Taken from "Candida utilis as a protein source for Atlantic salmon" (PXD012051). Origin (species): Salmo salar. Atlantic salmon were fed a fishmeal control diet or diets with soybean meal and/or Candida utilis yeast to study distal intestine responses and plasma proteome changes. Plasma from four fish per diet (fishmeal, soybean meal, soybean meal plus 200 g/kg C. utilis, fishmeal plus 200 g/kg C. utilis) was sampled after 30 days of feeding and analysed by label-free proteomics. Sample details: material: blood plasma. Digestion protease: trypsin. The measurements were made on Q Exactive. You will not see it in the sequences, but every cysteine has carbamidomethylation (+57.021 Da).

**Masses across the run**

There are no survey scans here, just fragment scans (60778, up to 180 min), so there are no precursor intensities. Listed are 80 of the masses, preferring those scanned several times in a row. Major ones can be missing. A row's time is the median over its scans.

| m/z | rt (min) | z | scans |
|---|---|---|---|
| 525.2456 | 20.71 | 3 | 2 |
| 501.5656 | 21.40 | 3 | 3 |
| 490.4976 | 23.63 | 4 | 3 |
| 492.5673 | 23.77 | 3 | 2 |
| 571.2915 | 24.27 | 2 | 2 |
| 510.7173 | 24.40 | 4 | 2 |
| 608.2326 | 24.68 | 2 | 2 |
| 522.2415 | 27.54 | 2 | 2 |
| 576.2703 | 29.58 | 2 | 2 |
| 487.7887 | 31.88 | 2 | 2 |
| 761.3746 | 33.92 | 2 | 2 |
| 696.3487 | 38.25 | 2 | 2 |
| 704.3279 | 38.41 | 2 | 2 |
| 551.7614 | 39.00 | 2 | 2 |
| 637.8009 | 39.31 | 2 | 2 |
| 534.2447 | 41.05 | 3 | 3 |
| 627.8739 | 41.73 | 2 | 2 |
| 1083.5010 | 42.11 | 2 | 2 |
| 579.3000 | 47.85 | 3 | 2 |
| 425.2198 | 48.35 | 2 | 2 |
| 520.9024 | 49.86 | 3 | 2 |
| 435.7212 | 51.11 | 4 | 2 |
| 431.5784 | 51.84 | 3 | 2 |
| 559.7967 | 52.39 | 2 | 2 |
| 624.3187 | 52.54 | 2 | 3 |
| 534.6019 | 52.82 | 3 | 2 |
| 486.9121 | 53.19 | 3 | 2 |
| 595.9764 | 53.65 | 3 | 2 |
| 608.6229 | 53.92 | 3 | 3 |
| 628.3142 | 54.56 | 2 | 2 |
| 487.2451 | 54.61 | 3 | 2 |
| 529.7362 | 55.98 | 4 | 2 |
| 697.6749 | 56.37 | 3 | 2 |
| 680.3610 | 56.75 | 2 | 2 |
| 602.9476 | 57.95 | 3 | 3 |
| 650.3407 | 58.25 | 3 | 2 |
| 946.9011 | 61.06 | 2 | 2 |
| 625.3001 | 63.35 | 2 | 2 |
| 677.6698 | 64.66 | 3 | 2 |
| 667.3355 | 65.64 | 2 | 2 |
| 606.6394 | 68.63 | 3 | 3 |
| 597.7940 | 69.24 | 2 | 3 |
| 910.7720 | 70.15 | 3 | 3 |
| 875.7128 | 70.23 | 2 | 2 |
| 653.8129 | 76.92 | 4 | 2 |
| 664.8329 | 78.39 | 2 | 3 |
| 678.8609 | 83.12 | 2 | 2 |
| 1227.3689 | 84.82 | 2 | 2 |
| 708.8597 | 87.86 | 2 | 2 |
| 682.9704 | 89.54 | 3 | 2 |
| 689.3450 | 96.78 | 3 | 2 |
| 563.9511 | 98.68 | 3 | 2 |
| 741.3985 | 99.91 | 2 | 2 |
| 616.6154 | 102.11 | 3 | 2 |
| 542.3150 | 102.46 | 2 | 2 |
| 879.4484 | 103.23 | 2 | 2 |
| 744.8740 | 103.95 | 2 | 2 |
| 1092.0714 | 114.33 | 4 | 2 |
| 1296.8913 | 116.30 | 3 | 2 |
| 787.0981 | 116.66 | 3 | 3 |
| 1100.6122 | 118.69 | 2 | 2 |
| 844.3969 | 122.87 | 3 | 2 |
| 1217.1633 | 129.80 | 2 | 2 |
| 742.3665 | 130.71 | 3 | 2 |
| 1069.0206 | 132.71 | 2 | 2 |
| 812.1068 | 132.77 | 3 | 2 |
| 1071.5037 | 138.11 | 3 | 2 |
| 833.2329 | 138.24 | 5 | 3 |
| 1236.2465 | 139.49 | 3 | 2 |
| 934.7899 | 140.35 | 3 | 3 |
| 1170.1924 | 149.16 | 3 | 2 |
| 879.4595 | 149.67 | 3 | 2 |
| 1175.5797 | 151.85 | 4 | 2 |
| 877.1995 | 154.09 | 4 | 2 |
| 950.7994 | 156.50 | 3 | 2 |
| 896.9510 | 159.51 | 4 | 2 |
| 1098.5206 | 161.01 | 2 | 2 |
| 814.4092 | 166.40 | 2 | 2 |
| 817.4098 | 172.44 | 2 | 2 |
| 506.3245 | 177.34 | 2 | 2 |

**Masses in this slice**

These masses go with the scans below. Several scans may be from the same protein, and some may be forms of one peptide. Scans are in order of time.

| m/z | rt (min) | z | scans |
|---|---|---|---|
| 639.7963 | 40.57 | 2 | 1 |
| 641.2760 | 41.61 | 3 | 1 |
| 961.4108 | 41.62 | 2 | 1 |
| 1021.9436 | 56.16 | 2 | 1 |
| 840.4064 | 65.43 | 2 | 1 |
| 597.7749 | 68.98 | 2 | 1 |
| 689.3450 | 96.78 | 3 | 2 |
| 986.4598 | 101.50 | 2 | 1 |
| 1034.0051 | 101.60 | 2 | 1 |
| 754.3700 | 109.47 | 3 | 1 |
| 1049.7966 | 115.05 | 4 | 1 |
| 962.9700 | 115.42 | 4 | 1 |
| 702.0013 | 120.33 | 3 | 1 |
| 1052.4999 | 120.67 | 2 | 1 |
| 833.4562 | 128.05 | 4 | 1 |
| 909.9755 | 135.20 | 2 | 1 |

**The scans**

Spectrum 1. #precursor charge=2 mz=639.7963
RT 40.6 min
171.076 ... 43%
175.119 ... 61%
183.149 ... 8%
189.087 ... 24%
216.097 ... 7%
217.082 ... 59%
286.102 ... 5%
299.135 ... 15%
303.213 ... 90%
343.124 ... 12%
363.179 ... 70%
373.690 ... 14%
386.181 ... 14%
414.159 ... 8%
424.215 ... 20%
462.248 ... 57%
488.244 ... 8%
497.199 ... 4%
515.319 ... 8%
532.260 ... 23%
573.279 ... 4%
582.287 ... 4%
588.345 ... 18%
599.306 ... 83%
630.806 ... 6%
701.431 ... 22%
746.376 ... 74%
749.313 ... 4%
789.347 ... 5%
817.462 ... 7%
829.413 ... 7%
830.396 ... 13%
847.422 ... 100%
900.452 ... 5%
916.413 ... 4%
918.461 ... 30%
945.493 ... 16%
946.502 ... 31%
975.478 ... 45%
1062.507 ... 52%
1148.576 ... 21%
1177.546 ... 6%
Matched peaks: 175.119 [y1 +R] | 363.179 [y3 +GM] | 462.248 [y4 +V] | 599.306 [y5 +H] | 746.376 [y6 +F] | 373.690 [y6++] | 847.422 [y7 +T] | 424.215 [y7++] | 918.461 [y8 +A] | 975.478 [y9 +G] | 488.244 [y9++] | 1062.507 [y10 +S] | 1177.546 [y11 +D] | 217.082 [b2 +TD] | 916.413 [b9] | 582.287 [y5-NH3] | 829.413 [y7-H2O] | 830.396 [y7-NH3] | 900.452 [y8-H2O] | 286.102 [b3-H2O] | 343.124 [b4-H2O] | 414.159 [b5-H2O] | 189.087 [a2] | 216.097 [internal SGA] | 386.181 [internal TFH]
Candidate: TDSGATFHVGMR
Estimated confidence: high, 99%

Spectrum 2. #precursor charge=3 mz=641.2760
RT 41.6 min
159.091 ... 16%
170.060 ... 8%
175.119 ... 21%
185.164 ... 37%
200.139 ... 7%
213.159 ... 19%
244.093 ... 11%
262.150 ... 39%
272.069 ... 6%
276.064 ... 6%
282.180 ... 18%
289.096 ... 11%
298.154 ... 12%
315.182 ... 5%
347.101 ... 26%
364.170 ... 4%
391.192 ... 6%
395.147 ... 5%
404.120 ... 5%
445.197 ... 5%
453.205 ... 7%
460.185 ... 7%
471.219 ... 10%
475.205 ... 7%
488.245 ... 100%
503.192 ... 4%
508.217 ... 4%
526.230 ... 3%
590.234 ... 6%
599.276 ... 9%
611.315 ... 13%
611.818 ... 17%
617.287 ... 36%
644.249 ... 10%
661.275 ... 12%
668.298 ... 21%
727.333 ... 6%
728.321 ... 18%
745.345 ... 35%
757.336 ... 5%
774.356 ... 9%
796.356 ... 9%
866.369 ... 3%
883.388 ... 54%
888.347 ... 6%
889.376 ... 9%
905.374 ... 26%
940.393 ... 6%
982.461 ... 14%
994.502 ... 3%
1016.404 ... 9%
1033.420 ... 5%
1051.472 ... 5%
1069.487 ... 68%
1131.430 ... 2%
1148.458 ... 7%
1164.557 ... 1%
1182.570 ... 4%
Matched peaks: 175.119 [y1 +R] | 262.150 [y2 +S] | 391.192 [y3 +E] | 488.245 [y4 +P] | 617.287 [y5 +E] | 745.345 [y6 +Q] | 905.374 [y7 +C] | 1033.420 [y8 +Q] | 1148.458 [y9 +D] | 315.182 [b2 +WK] | 475.205 [b3 +C] | 590.234 [b4 +D] | 661.275 [b5 +A] | 774.356 [b6 +I] | 889.376 [b7 +D] | 445.197 [b7++] | 471.219 [y4-NH3] | 599.276 [y5-H2O] | 727.333 [y6-H2O] | 728.321 [y6-NH3] | 364.170 [y6-H2O++] | 888.347 [y7-NH3] | 1016.404 [y8-NH3] | 508.217 [y8-H2O++] | 1131.430 [y9-NH3] | 298.154 [b2-NH3] | 644.249 [b5-NH3] | 757.336 [b6-NH3] | 244.093 [internal DQ] | 276.064 [internal CD] | 289.096 [internal QC] | 347.101 [internal CDA] | 404.120 [internal DQC] | 460.185 [internal CDAI] | 159.091 [imm W]
Candidate: WKCDAIDQCQEPESR
Estimated confidence: high, 99%
Probable co-eluting peptide: VLSVSQSQYDR (2+), giving 213.159 [b2] | 453.205 [y3] | 668.298 [y5] | 796.356 [y6] | 883.388 [y7] | 982.461 [y8] | 1069.487 [y9] | 1182.570 [y10]

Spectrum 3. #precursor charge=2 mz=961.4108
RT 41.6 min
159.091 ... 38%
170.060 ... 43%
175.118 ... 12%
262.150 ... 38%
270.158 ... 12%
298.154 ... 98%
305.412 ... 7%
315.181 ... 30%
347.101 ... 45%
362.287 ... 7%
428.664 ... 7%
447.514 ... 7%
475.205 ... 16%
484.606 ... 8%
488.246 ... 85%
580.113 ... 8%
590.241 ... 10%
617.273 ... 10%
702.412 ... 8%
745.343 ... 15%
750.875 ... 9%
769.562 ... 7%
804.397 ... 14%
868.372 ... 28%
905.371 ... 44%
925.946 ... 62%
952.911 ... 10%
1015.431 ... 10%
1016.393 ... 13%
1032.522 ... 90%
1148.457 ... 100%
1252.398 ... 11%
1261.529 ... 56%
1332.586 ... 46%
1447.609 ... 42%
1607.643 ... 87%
Same neutral mass as scan 2, at another charge and at about the same time. Shared peaks include that scan's b3, b4, y1, y2, y4, y6, y7 and y9.
Matched peaks: 175.118 [y1 +R] | 262.150 [y2 +S] | 488.246 [y4 +PE] | 745.343 [y6 +QE] | 905.371 [y7 +C] | 1148.457 [y9 +DQ] | 1261.529 [y10 +I] | 1332.586 [y11 +A] | 1447.609 [y12 +D] | 1607.643 [y13 +C] | 868.372 [y14++ +K] | 315.181 [b2 +WK] | 475.205 [b3 +C] | 590.241 [b4 +D] | 1015.431 [y8-H2O] | 1016.393 [y8-NH3] | 298.154 [b2-NH3] | 952.911 [p-NH3++] | 347.101 [internal CDA] | 159.091 [imm W]
Candidate: WKCDAIDQCQEPESR
Estimated confidence: high, 99%

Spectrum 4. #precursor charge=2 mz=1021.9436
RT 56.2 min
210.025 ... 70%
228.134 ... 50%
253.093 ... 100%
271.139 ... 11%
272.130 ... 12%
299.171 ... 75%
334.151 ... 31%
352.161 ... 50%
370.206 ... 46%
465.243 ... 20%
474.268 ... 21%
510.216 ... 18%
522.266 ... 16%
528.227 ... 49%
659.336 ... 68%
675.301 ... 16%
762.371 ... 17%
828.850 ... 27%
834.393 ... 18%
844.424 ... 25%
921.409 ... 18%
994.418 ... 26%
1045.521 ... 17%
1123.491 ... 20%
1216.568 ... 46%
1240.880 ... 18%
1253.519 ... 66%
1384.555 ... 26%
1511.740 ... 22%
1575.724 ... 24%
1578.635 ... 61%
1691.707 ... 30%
Matched peaks: 834.393 [y7] | 994.418 [y8 +C] | 1253.519 [y10 +MQ] | 1384.555 [y11 +M] | 1578.635 [y13 +GH] | 1691.707 [y14 +L] | 253.093 [b2 +HD] | 352.161 [b3 +V] | 465.243 [b4 +L] | 522.266 [b5 +G] | 921.409 [b8 +HMM] | 334.151 [b3-H2O]
Candidate: HDVLGHMMQCTCLGNNR
Estimated confidence: high, 99%

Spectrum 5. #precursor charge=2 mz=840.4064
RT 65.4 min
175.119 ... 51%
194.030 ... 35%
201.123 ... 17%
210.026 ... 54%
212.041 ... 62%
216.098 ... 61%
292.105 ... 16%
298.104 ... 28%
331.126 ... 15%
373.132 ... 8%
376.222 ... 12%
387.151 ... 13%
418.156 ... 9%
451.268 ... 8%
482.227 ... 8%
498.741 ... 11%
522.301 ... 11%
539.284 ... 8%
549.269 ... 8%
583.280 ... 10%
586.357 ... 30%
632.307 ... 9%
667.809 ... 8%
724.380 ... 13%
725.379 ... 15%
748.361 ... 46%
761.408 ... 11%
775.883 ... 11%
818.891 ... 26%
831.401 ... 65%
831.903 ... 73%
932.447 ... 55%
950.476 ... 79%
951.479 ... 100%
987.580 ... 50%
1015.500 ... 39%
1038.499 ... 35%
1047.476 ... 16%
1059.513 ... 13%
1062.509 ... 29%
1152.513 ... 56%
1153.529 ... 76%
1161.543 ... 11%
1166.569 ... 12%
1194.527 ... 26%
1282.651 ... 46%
Matched peaks: 175.119 [y1 +R] | 482.227 [y4 +YGS] | 583.280 [y5 +T] | 932.447 [y8 +FTT] | 1047.476 [y9 +D] | 1194.527 [y10 +F] | 775.883 [y13++ +VTR] | 748.361 [b6] | 498.741 [b8++ +FT] | 549.269 [b9++ +T] | 201.123 [a2] | 831.401 [p-H2O++] | 831.903 [p-NH3++]
Candidate: EVTRFDFTTTYGSR
Estimated confidence: high, 99%

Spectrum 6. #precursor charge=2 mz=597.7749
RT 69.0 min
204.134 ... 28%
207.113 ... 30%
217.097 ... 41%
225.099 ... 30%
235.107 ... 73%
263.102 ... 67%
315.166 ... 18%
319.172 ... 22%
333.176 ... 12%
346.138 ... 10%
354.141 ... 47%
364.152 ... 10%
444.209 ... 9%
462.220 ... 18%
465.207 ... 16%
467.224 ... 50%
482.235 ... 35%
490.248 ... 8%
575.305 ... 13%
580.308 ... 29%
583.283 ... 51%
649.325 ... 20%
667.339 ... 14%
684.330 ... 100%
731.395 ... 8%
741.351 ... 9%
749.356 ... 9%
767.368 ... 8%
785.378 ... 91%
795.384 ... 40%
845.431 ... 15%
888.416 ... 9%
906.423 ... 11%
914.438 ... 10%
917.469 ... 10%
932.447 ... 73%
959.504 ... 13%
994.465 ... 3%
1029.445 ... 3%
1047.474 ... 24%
Against scan 5, the neutral mass is about 485.26 Da lighter. Shared peaks include scan 5's y4, y5, y8 and y9. Moved by the same mass: that scan's b6 to 263.102 (b2 here).
Matched peaks: 319.172 [y3 +GSR] | 482.235 [y4 +Y] | 583.283 [y5 +T] | 684.330 [y6 +T] | 785.378 [y7 +T] | 932.447 [y8 +F] | 1047.474 [y9 +D] | 263.102 [b2 +FD] | 465.207 [y4-NH3] | 767.368 [y7-H2O] | 914.438 [y8-H2O] | 235.107 [a2] | 346.138 [internal DFT-H2O] | 364.152 [internal DFT]
Candidate: FDFTTTYGSR
Estimated confidence: high, 99%

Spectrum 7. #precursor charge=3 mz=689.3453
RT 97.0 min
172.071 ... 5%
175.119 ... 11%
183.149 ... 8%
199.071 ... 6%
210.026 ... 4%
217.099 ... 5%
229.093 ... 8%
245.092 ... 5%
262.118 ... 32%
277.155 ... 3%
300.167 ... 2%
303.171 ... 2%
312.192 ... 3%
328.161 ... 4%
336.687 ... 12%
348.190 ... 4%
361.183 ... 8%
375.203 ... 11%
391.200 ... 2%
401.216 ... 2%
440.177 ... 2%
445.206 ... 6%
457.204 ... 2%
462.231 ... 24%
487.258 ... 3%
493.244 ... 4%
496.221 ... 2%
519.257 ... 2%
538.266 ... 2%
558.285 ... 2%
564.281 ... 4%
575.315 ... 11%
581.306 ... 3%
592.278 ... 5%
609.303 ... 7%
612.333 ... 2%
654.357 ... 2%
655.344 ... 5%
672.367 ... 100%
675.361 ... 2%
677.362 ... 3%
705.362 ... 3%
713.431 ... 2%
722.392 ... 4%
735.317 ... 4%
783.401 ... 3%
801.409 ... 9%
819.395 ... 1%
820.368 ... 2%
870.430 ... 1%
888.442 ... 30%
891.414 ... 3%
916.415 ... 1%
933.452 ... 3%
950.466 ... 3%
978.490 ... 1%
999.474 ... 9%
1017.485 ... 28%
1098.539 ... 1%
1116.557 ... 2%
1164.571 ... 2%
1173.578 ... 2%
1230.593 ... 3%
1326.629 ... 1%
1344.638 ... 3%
Matched peaks: 175.119 [y1 +R] | 361.183 [y3 +GE] | 462.231 [y4 +T] | 575.315 [y5 +L] | 672.367 [y6 +P] | 336.687 [y6++] | 801.409 [y7 +E] | 888.442 [y8 +S] | 1017.485 [y9 +E] | 1116.557 [y10 +V] | 1173.578 [y11 +G] | 1230.593 [y12 +G] | 1344.638 [y13 +N] | 262.118 [b2 +FN] | 375.203 [b3 +I] | 538.266 [b4 +Y] | 609.303 [b5 +A] | 722.392 [b6 +I] | 950.466 [b9 +NGG] | 445.206 [y4-NH3] | 558.285 [y5-NH3] | 654.357 [y6-H2O] | 655.344 [y6-NH3] | 783.401 [y7-H2O] | 870.430 [y8-H2O] | 999.474 [y9-H2O] | 1098.539 [y10-H2O] | 1326.629 [y13-H2O] | 245.092 [b2-NH3] | 592.278 [b5-NH3] | 705.362 [b6-NH3] | 819.395 [b7-NH3] | 933.452 [b9-NH3] | 581.306 [a5] | 172.071 [internal NG] | 229.093 [internal NGG] | 277.155 [internal IY] | 312.192 [internal PLT] | 328.161 [internal NGGV] | 348.190 [internal IYA] | 391.200 [internal NIY]
Candidate: FNIYAINGGVESEPLTGER
Estimated confidence: high, 99%

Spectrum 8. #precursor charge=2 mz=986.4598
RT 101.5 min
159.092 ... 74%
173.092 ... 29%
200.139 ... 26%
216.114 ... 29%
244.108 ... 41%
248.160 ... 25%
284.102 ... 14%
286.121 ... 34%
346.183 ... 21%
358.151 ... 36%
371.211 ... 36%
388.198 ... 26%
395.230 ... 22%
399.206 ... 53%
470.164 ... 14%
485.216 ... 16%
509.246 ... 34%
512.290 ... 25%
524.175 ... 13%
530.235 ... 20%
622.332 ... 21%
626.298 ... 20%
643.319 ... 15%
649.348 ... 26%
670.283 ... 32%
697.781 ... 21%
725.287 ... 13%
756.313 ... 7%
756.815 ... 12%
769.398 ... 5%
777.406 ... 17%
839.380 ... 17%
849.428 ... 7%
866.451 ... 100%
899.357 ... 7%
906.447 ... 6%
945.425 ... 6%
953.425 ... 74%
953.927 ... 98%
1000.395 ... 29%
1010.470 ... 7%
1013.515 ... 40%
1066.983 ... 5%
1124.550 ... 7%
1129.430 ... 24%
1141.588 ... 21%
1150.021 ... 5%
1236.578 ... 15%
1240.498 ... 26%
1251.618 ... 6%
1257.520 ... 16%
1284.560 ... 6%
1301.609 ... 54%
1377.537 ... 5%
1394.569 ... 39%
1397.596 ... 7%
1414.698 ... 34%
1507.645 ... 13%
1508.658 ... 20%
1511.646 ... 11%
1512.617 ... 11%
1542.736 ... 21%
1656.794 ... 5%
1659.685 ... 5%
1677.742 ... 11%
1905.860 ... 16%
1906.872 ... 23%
Matched peaks: 346.183 [y3 +NGR] | 509.246 [y4 +Y] | 622.332 [y5 +L] | 769.398 [y6 +F] | 866.451 [y7 +P] | 1013.515 [y8 +F] | 1141.588 [y9 +Q] | 1301.609 [y10 +C] | 1414.698 [y11 +L] | 1656.794 [y14 +NGA] | 849.428 [y7-NH3] | 1124.550 [y9-NH3] | 470.164 [b6-NH3]
Candidate: GGNSNGALCQFPFLYNGR
Estimated confidence: high, 99%

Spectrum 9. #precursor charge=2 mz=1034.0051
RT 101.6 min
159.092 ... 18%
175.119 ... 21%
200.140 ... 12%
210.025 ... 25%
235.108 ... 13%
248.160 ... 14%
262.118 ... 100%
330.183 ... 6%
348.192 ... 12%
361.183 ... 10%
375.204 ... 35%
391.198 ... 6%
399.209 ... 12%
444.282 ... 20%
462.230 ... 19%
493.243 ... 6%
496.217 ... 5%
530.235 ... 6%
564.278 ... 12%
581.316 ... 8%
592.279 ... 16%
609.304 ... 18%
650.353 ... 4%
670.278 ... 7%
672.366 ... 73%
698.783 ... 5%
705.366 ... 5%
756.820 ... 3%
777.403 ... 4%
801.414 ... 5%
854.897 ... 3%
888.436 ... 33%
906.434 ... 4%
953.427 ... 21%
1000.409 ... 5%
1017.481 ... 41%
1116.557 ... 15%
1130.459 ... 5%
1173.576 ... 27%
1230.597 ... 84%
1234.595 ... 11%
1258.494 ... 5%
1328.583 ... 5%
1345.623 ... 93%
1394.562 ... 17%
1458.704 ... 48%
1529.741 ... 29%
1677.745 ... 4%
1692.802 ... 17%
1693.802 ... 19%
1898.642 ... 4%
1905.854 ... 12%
Compared with scan 7, this peptide measures about 0.98 Da heavier. Shared peaks include scan 7's y4, y6, y7, y8, y9, y10, y11 and y12. Moved by the same mass: scan 7's y13 to 1345.623.
Matched peaks: 175.119 [y1 +R] | 361.183 [y3 +GE] | 462.230 [y4 +T] | 672.366 [y6 +PL] | 801.414 [y7 +E] | 888.436 [y8 +S] | 1017.481 [y9 +E] | 1116.557 [y10 +V] | 1173.576 [y11 +G] | 1230.597 [y12 +G] | 1345.623 [y13 +N[+0.9840]] | 1458.704 [y14 +I] | 1529.741 [y15 +A] | 1692.802 [y16 +Y] | 262.118 [b2 +FN] | 375.204 [b3 +I] | 609.304 [b5 +YA] | 1328.583 [y13-NH3] | 592.279 [b5-NH3] | 705.366 [b6-NH3] | 235.108 [internal YA] | 348.192 [internal IYA] | 391.198 [internal NIY] | 1693.802 [y16 13C]
Candidate: FNIYAIN[+0.9840]GGVESEPLTGER
Estimated confidence: high, 99%

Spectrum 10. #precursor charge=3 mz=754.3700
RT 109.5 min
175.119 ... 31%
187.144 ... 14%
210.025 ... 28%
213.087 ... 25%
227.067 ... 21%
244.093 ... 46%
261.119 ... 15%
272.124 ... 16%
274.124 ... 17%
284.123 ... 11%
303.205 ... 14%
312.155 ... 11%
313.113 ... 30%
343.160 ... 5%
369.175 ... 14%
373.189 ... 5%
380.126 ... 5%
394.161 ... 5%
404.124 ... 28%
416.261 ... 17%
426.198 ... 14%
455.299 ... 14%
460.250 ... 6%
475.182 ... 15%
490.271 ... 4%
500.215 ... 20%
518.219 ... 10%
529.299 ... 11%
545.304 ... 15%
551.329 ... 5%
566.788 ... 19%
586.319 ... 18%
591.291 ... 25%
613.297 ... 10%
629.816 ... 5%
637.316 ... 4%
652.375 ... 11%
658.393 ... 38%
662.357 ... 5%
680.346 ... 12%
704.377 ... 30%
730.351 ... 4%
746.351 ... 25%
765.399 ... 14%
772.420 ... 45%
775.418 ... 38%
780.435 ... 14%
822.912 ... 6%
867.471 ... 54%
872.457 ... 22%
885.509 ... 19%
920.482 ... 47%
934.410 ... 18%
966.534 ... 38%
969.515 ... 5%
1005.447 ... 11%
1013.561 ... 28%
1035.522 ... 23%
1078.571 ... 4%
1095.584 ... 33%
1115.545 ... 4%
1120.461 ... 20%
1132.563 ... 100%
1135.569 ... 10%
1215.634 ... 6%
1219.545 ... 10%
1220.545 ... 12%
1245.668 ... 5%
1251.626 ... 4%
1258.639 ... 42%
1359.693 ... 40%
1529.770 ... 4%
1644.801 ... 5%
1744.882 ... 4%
Matched peaks: 175.119 [y1 +R] | 551.329 [y4 +FTK] | 652.375 [y5 +T] | 780.435 [y6 +Q] | 867.471 [y7 +S] | 966.534 [y8 +V] | 1095.584 [y9 +E] | 1258.639 [y10 +Y] | 629.816 [y10++] | 1359.693 [y11 +T] | 680.346 [y11++] | 1529.770 [y13 +GL] | 765.399 [y13++] | 1644.801 [y14 +D] | 822.912 [y14++] | 872.457 [y15++ +V] | 244.093 [b2 +DQ] | 404.124 [b3 +C] | 1078.571 [y9-NH3] | 920.482 [y16-NH3++] | 227.067 [b2-NH3] | 272.124 [internal VDG] | 373.189 [internal CIV] | 394.161 [internal TYE]
Candidate: DQCIVDGLTYEVSQTFTKR at M+1
Estimated confidence: high, 99%

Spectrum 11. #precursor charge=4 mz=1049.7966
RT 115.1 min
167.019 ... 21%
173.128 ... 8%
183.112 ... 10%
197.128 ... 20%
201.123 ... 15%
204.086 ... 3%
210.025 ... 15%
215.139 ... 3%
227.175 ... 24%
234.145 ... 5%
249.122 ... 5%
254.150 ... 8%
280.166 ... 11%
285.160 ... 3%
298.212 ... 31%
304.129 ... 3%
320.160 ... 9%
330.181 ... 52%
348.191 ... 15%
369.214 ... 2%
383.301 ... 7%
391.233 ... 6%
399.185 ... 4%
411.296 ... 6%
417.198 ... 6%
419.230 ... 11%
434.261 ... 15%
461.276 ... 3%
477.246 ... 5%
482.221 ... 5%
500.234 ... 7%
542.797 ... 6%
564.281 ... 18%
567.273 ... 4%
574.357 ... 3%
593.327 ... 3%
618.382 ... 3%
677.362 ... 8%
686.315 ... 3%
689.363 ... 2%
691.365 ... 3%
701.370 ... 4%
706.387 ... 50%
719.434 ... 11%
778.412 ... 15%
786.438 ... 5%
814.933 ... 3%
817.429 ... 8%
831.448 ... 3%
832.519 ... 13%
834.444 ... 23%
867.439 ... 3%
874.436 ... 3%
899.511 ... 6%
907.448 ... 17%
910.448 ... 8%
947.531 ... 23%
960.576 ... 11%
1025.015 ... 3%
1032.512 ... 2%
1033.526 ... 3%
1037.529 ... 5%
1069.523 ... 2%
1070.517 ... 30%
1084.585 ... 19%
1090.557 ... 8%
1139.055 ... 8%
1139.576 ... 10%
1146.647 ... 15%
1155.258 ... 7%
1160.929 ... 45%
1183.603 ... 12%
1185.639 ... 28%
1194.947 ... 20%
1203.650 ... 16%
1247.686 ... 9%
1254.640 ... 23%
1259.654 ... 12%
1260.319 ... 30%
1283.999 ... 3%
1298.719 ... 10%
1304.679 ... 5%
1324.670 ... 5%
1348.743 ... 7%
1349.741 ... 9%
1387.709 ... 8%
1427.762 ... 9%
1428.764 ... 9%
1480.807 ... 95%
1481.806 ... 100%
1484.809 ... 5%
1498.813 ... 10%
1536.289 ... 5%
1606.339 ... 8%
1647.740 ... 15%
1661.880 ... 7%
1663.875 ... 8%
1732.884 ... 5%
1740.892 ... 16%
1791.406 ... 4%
Matched peaks: 706.387 [y6] | 834.444 [y7 +Q] | 947.531 [y8 +L] | 1084.585 [y9 +H] | 542.797 [y9++] | 1185.639 [y10 +T] | 593.327 [y10++] | 1298.719 [y11 +I] | 1427.762 [y12 +E] | 1498.813 [y13 +A] | 1661.880 [y14 +Y] | 831.448 [y14++] | 1732.884 [y15 +A] | 1025.015 [y18++ +TTN] | 1090.557 [y19++ +M] | 1139.055 [y20++ +P] | 1259.654 [y22++ +QL] | 1037.529 [y27+++] | 1606.339 [y28++ +T] | 1663.875 [y29++ +D] | 1740.892 [y31++ +PG] | 1160.929 [y31+++] | 1791.406 [y32++ +T] | 201.123 [b2 +VT] | 348.191 [b3 +F] | 419.230 [b4 +A] | 1183.603 [b12] | 689.363 [y6-NH3] | 817.429 [y7-NH3] | 1480.807 [y13-H2O] | 183.112 [b2-H2O] | 330.181 [b3-H2O] | 173.128 [a2] | 391.233 [a4] | 197.128 [internal PV] | 215.139 [internal IT] | 249.122 [internal TF] | 320.160 [internal TFA] | 369.214 [internal APVT] | 1428.764 [y12 13C] | 1481.806 [y13-H2O 13C]
Candidate: VTFAPVTPGDTPQ[+0.9840]RPLQLPMTTNAYAEITHLQPGTLYR
Estimated confidence: very low, 35%
Next best: VTFAPVTPGDTPQRPLQ[+0.9840]LPMTTNAYAEITHLQPGTLYR, very low, 25%; VTFAPVTPGDTPQRPLQLPMTTN[+0.9840]AYAEITHLQPGTLYR, very low, 10%; VTFAPVTPGDTPQRPLQLPMTTNAYAEITHLQPGTLYR at M+1, very low, 10%

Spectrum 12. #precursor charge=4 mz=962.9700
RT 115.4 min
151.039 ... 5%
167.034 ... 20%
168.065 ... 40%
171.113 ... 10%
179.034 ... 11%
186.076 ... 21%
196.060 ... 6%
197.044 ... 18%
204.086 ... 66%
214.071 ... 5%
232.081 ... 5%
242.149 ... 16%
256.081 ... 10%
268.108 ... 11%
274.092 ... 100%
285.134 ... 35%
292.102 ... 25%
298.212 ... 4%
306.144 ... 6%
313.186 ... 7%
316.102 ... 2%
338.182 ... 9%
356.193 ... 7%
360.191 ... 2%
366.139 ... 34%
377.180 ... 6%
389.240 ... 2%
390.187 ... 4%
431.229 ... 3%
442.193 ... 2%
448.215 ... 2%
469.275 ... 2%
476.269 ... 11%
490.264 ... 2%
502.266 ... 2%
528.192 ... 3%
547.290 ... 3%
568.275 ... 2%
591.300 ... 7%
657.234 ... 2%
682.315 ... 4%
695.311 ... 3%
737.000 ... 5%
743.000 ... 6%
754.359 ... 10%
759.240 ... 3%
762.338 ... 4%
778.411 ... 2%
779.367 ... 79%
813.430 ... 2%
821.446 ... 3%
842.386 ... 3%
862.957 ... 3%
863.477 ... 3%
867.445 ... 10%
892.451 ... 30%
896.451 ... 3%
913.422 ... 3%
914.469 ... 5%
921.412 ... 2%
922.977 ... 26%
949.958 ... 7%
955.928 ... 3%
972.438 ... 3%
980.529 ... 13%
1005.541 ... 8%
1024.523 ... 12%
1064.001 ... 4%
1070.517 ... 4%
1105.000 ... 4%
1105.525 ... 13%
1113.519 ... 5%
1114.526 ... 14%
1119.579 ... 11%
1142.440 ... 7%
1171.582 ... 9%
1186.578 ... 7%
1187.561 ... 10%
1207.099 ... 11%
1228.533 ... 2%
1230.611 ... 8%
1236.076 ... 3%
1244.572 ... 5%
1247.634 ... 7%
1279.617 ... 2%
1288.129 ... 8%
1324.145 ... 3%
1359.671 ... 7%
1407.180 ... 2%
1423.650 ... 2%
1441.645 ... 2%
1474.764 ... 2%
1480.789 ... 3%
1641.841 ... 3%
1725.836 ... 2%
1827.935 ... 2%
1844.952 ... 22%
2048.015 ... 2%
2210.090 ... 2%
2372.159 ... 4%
Matched peaks: 338.182 [y2 +YR] | 568.275 [y4 +TE] | 682.315 [y5 +N] | 779.367 [y6 +P] | 390.187 [y6++] | 892.451 [y7 +L] | 1005.541 [y8 +L] | 1119.579 [y9 +N] | 1247.634 [y10 +Q] | 285.134 [b2 +FH] | 1142.440 [b10] | 955.928 [b18++] | 743.000 [b21+++ +TNT] | 762.338 [y6-NH3] | 1230.611 [y10-NH3] | 1024.523 [y18-NH3++] | 1105.000 [b21-H2O++] | 356.193 [internal LQN] | 442.193 [internal PNTE] | 469.275 [internal LLQN]
Candidate: FHPDSNDDDVKELNVGGATNTFLLQNLLPNTEYR at M+2
Estimated confidence: low, 45%
Next best: FHPDSNDDDVKELNVGGATN[+0.9840]TFLLQNLLPNTEYR at M+1, very low, 35%; FHPDSNDDDVKELN[+0.9840]VGGATNTFLLQNLLPNTEYR at M+1, very low, 5%
Either deamidation, or the instrument picked a heavier isotope.

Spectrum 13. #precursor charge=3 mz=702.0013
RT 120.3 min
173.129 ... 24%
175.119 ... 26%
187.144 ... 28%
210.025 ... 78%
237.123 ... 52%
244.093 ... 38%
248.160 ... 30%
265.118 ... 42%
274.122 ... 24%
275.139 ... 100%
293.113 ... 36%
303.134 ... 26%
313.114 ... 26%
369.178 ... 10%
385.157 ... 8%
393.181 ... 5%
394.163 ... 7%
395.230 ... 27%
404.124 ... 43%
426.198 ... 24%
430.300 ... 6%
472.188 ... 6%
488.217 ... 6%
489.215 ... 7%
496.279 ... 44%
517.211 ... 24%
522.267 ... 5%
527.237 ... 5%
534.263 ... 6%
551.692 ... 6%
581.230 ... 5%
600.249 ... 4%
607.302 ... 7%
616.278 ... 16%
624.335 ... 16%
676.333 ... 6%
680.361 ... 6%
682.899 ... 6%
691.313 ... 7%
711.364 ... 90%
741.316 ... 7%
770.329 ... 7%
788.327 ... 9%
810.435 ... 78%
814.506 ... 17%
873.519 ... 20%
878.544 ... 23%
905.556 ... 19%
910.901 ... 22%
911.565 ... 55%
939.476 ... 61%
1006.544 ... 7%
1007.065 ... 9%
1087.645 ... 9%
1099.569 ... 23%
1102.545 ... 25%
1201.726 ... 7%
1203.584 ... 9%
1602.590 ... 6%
Matched peaks: 248.160 [y2 +TK] | 395.230 [y3 +F] | 496.279 [y4 +T] | 624.335 [y5 +Q] | 711.364 [y6 +S] | 810.435 [y7 +V] | 939.476 [y8 +E] | 1102.545 [y9 +Y] | 1203.584 [y10 +T] | 244.093 [b2 +DQ] | 404.124 [b3 +C] | 517.211 [b4 +I] | 616.278 [b5 +V] | 788.327 [b7 +DG] | 607.302 [y5-NH3] | 489.215 [a4] | 394.163 [internal TYE] | 488.217 [internal CIVD]
Candidate: DQCIVDGLTYEVSQTFTK
Estimated confidence: high, 99%

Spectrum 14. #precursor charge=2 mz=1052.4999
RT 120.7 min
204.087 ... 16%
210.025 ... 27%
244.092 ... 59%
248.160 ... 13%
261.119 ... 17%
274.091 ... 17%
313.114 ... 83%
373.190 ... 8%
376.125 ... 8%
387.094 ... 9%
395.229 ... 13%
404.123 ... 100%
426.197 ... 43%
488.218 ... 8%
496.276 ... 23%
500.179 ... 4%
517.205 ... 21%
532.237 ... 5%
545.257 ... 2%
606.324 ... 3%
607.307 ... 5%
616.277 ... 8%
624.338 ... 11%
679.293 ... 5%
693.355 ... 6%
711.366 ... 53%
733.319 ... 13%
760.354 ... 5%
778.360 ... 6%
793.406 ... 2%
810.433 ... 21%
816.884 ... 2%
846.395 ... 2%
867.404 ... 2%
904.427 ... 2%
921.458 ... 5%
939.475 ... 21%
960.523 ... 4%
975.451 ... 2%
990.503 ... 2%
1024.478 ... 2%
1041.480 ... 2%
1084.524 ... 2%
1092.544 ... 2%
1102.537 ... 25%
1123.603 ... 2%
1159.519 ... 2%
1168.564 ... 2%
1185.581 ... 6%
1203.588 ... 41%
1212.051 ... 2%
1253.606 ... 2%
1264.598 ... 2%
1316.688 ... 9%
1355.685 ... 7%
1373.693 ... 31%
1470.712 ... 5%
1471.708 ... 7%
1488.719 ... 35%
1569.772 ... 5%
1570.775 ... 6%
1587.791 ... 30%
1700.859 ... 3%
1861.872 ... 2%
The same neutral mass as scan 13, at another charge and at about the same time. Shared peaks include that scan's y3, y4, y5, y6, y7, y8, y9 and y10.
Matched peaks: 248.160 [y2 +TK] | 395.229 [y3 +F] | 496.276 [y4 +T] | 624.338 [y5 +Q] | 711.366 [y6 +S] | 810.433 [y7 +V] | 939.475 [y8 +E] | 1102.537 [y9 +Y] | 1203.588 [y10 +T] | 1373.693 [y12 +GL] | 1488.719 [y13 +D] | 1587.791 [y14 +V] | 1700.859 [y15 +I] | 244.092 [b2 +DQ] | 404.123 [b3 +C] | 517.205 [b4 +I] | 616.277 [b5 +V] | 606.324 [y5-H2O] | 607.307 [y5-NH3] | 693.355 [y6-H2O] | 793.406 [y7-NH3] | 921.458 [y8-H2O] | 1084.524 [y9-H2O] | 1185.581 [y10-H2O] | 1355.685 [y12-H2O] | 1470.712 [y13-H2O] | 1569.772 [y14-H2O] | 1570.775 [y14-NH3] | 387.094 [b3-NH3] | 500.179 [b4-NH3] | 376.125 [a3] | 373.190 [internal CIV] | 488.218 [internal CIVD] | 1471.708 [y13-H2O 13C]
Candidate: DQCIVDGLTYEVSQTFTK
Estimated confidence: high, 99%

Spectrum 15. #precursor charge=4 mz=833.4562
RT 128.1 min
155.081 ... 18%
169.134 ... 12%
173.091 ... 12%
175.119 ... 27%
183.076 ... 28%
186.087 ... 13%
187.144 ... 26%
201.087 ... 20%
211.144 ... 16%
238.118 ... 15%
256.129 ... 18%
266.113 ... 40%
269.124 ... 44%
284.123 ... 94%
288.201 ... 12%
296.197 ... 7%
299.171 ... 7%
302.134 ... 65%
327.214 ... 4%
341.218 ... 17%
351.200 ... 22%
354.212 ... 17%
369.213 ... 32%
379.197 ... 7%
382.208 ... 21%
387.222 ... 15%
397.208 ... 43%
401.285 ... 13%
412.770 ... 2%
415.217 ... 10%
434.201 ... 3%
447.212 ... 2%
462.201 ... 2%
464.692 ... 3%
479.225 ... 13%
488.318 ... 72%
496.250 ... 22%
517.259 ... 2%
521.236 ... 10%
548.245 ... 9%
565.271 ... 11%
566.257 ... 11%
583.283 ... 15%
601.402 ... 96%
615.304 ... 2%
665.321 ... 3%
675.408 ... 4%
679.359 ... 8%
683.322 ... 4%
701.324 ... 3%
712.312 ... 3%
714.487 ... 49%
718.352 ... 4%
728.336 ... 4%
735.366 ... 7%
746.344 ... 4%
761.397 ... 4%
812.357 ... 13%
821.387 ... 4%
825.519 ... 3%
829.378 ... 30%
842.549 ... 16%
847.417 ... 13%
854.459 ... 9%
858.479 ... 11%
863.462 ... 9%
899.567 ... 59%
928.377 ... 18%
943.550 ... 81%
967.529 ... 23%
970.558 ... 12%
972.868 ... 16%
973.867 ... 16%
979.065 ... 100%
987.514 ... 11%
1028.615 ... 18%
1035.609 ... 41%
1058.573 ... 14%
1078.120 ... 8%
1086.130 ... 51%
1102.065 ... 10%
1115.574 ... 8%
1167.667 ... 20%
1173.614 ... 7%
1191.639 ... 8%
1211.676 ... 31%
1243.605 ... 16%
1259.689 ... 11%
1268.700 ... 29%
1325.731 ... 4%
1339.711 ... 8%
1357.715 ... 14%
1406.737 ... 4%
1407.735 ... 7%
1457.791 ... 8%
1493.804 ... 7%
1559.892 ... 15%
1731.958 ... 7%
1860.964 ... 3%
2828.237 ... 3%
Matched peaks: 175.119 [y1 +R] | 288.201 [y2 +L] | 401.285 [y3 +I] | 488.318 [y4 +S] | 601.402 [y5 +I] | 714.487 [y6 +L] | 842.549 [y7 +Q] | 899.567 [y8 +G] | 1028.615 [y9 +E] | 1559.892 [y14] | 943.550 [y17++ +GLR] | 979.065 [y18++ +A] | 1035.609 [y19++ +I] | 1086.130 [y20++ +T] | 1167.667 [y21++ +Y] | 972.868 [y27+++] | 201.087 [b2 +EA] | 302.134 [b3 +T] | 415.217 [b4 +I] | 825.519 [y7-NH3] | 412.770 [y7-H2O++] | 970.558 [y18-NH3++] | 1259.689 [y23-NH3++] | 183.076 [b2-H2O] | 284.123 [b3-H2O] | 397.208 [b4-H2O] | 665.321 [b7-H2O] | 1243.605 [b12-H2O] | 173.091 [a2] | 387.222 [a4] | 155.081 [internal PG] | 186.087 [internal GQ] | 211.144 [internal IP] | 269.124 [internal PGN] | 299.171 [internal GQL] | 327.214 [internal GLR] | 369.213 [internal TIPG] | 382.208 [internal IPGN] | 496.250 [internal PGNLN] | 583.283 [internal PGNLNS]
Candidate: EATIPGNLNSYTIAGLRPGITYEGQLISILR
Estimated confidence: high, 99%

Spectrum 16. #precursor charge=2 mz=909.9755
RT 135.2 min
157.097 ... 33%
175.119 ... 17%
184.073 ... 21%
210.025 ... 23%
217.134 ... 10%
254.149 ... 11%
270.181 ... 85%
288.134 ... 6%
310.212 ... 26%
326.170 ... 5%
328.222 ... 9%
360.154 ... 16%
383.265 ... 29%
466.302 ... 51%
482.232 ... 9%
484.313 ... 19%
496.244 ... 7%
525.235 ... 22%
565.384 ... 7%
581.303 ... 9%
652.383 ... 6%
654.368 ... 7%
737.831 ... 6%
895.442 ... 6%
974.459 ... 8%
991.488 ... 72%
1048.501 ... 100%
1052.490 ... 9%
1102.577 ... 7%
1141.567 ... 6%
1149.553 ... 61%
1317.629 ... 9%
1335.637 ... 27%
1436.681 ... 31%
Matched peaks: 175.119 [y1 +R] | 482.232 [y4 +SGY] | 581.303 [y5 +V] | 991.488 [y9] | 496.244 [y9++] | 1048.501 [y10 +G] | 1149.553 [y11 +T] | 1335.637 [y12 +W] | 1436.681 [y13 +T] | 157.097 [b1 +[+43.0058]-I] | 270.181 [b2 +I] | 383.265 [b3 +I] | 484.313 [b4 +T] | 974.459 [y9-NH3] | 1317.629 [y12-H2O] | 466.302 [b4-H2O] | 652.383 [b5-H2O] | 288.134 [internal TW] | 310.212 [internal IIT-H2O] | 328.222 [internal IIT]
Candidate: [+43.0058]-IIITWTGPPSEVSGYR
Estimated confidence: fairly high, 90%

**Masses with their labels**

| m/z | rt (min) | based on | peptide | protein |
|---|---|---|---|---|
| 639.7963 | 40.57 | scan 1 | TDSGATFHVGMR | Fibronectin (A0ABM3D583) |
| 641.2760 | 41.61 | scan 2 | WKCDAIDQCQEPESR | Fibronectin (A0ABM3D583) |
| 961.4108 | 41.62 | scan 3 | WKCDAIDQCQEPESR | Fibronectin (A0ABM3D583) |
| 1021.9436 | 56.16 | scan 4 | HDVLGHMMQCTCLGNNR | Fibronectin (A0ABM3D583) |
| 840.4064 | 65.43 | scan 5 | EVTRFDFTTTYGSR | Fibronectin (A0ABM3D583) |
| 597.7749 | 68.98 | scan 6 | FDFTTTYGSR | Fibronectin (A0ABM3D583) |
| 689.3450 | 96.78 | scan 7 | FNIYAINGGVESEPLTGER | Fibronectin (A0ABM3D583) |
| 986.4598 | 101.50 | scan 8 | GGNSNGALCQFPFLYNGR | Fibronectin (A0ABM3D583) |
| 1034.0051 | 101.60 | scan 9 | FNIYAIN[+0.9840]GGVESEPLTGER | Fibronectin (A0ABM3D583) |
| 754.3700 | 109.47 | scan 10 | DQCIVDGLTYEVSQTFTKR at M+1 | Fibronectin (A0ABM3D583) |
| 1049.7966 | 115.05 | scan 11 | VTFAPVTPGDTPQ[+0.9840]RPLQLPMTTNAYAEITHLQPGTLYR (modification uncertain) | Fibronectin (A0ABM3D583) |
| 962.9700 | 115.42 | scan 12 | FHPDSNDDDVKELNVGGATNTFLLQNLLPNTEYR at M+2 (uncertain) | Fibronectin (A0ABM3D583) |
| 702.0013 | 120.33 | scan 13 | DQCIVDGLTYEVSQTFTK | Fibronectin (A0ABM3D583) |
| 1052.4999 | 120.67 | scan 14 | DQCIVDGLTYEVSQTFTK | Fibronectin (A0ABM3D583) |
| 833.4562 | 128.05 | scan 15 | EATIPGNLNSYTIAGLRPGITYEGQLISILR | Fibronectin (A0ABM3D583) |
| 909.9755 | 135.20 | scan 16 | [+43.0058]-IIITWTGPPSEVSGYR | Fibronectin (A0ABM3D583) |

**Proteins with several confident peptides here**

- Scans 1, 2, 3, 4, 5, 6, 7, 8, 9, 10, 11, 12, 13, 14, 15 and 16: 13 peptides of Fibronectin (LOC106593628, A0ABM3D583). These scans cover residues 317-328, 421-438, 497-513, 526-544, 563-577, 666-696, 701-714, 929-1001 and 1406-1439 of its 2505 residues.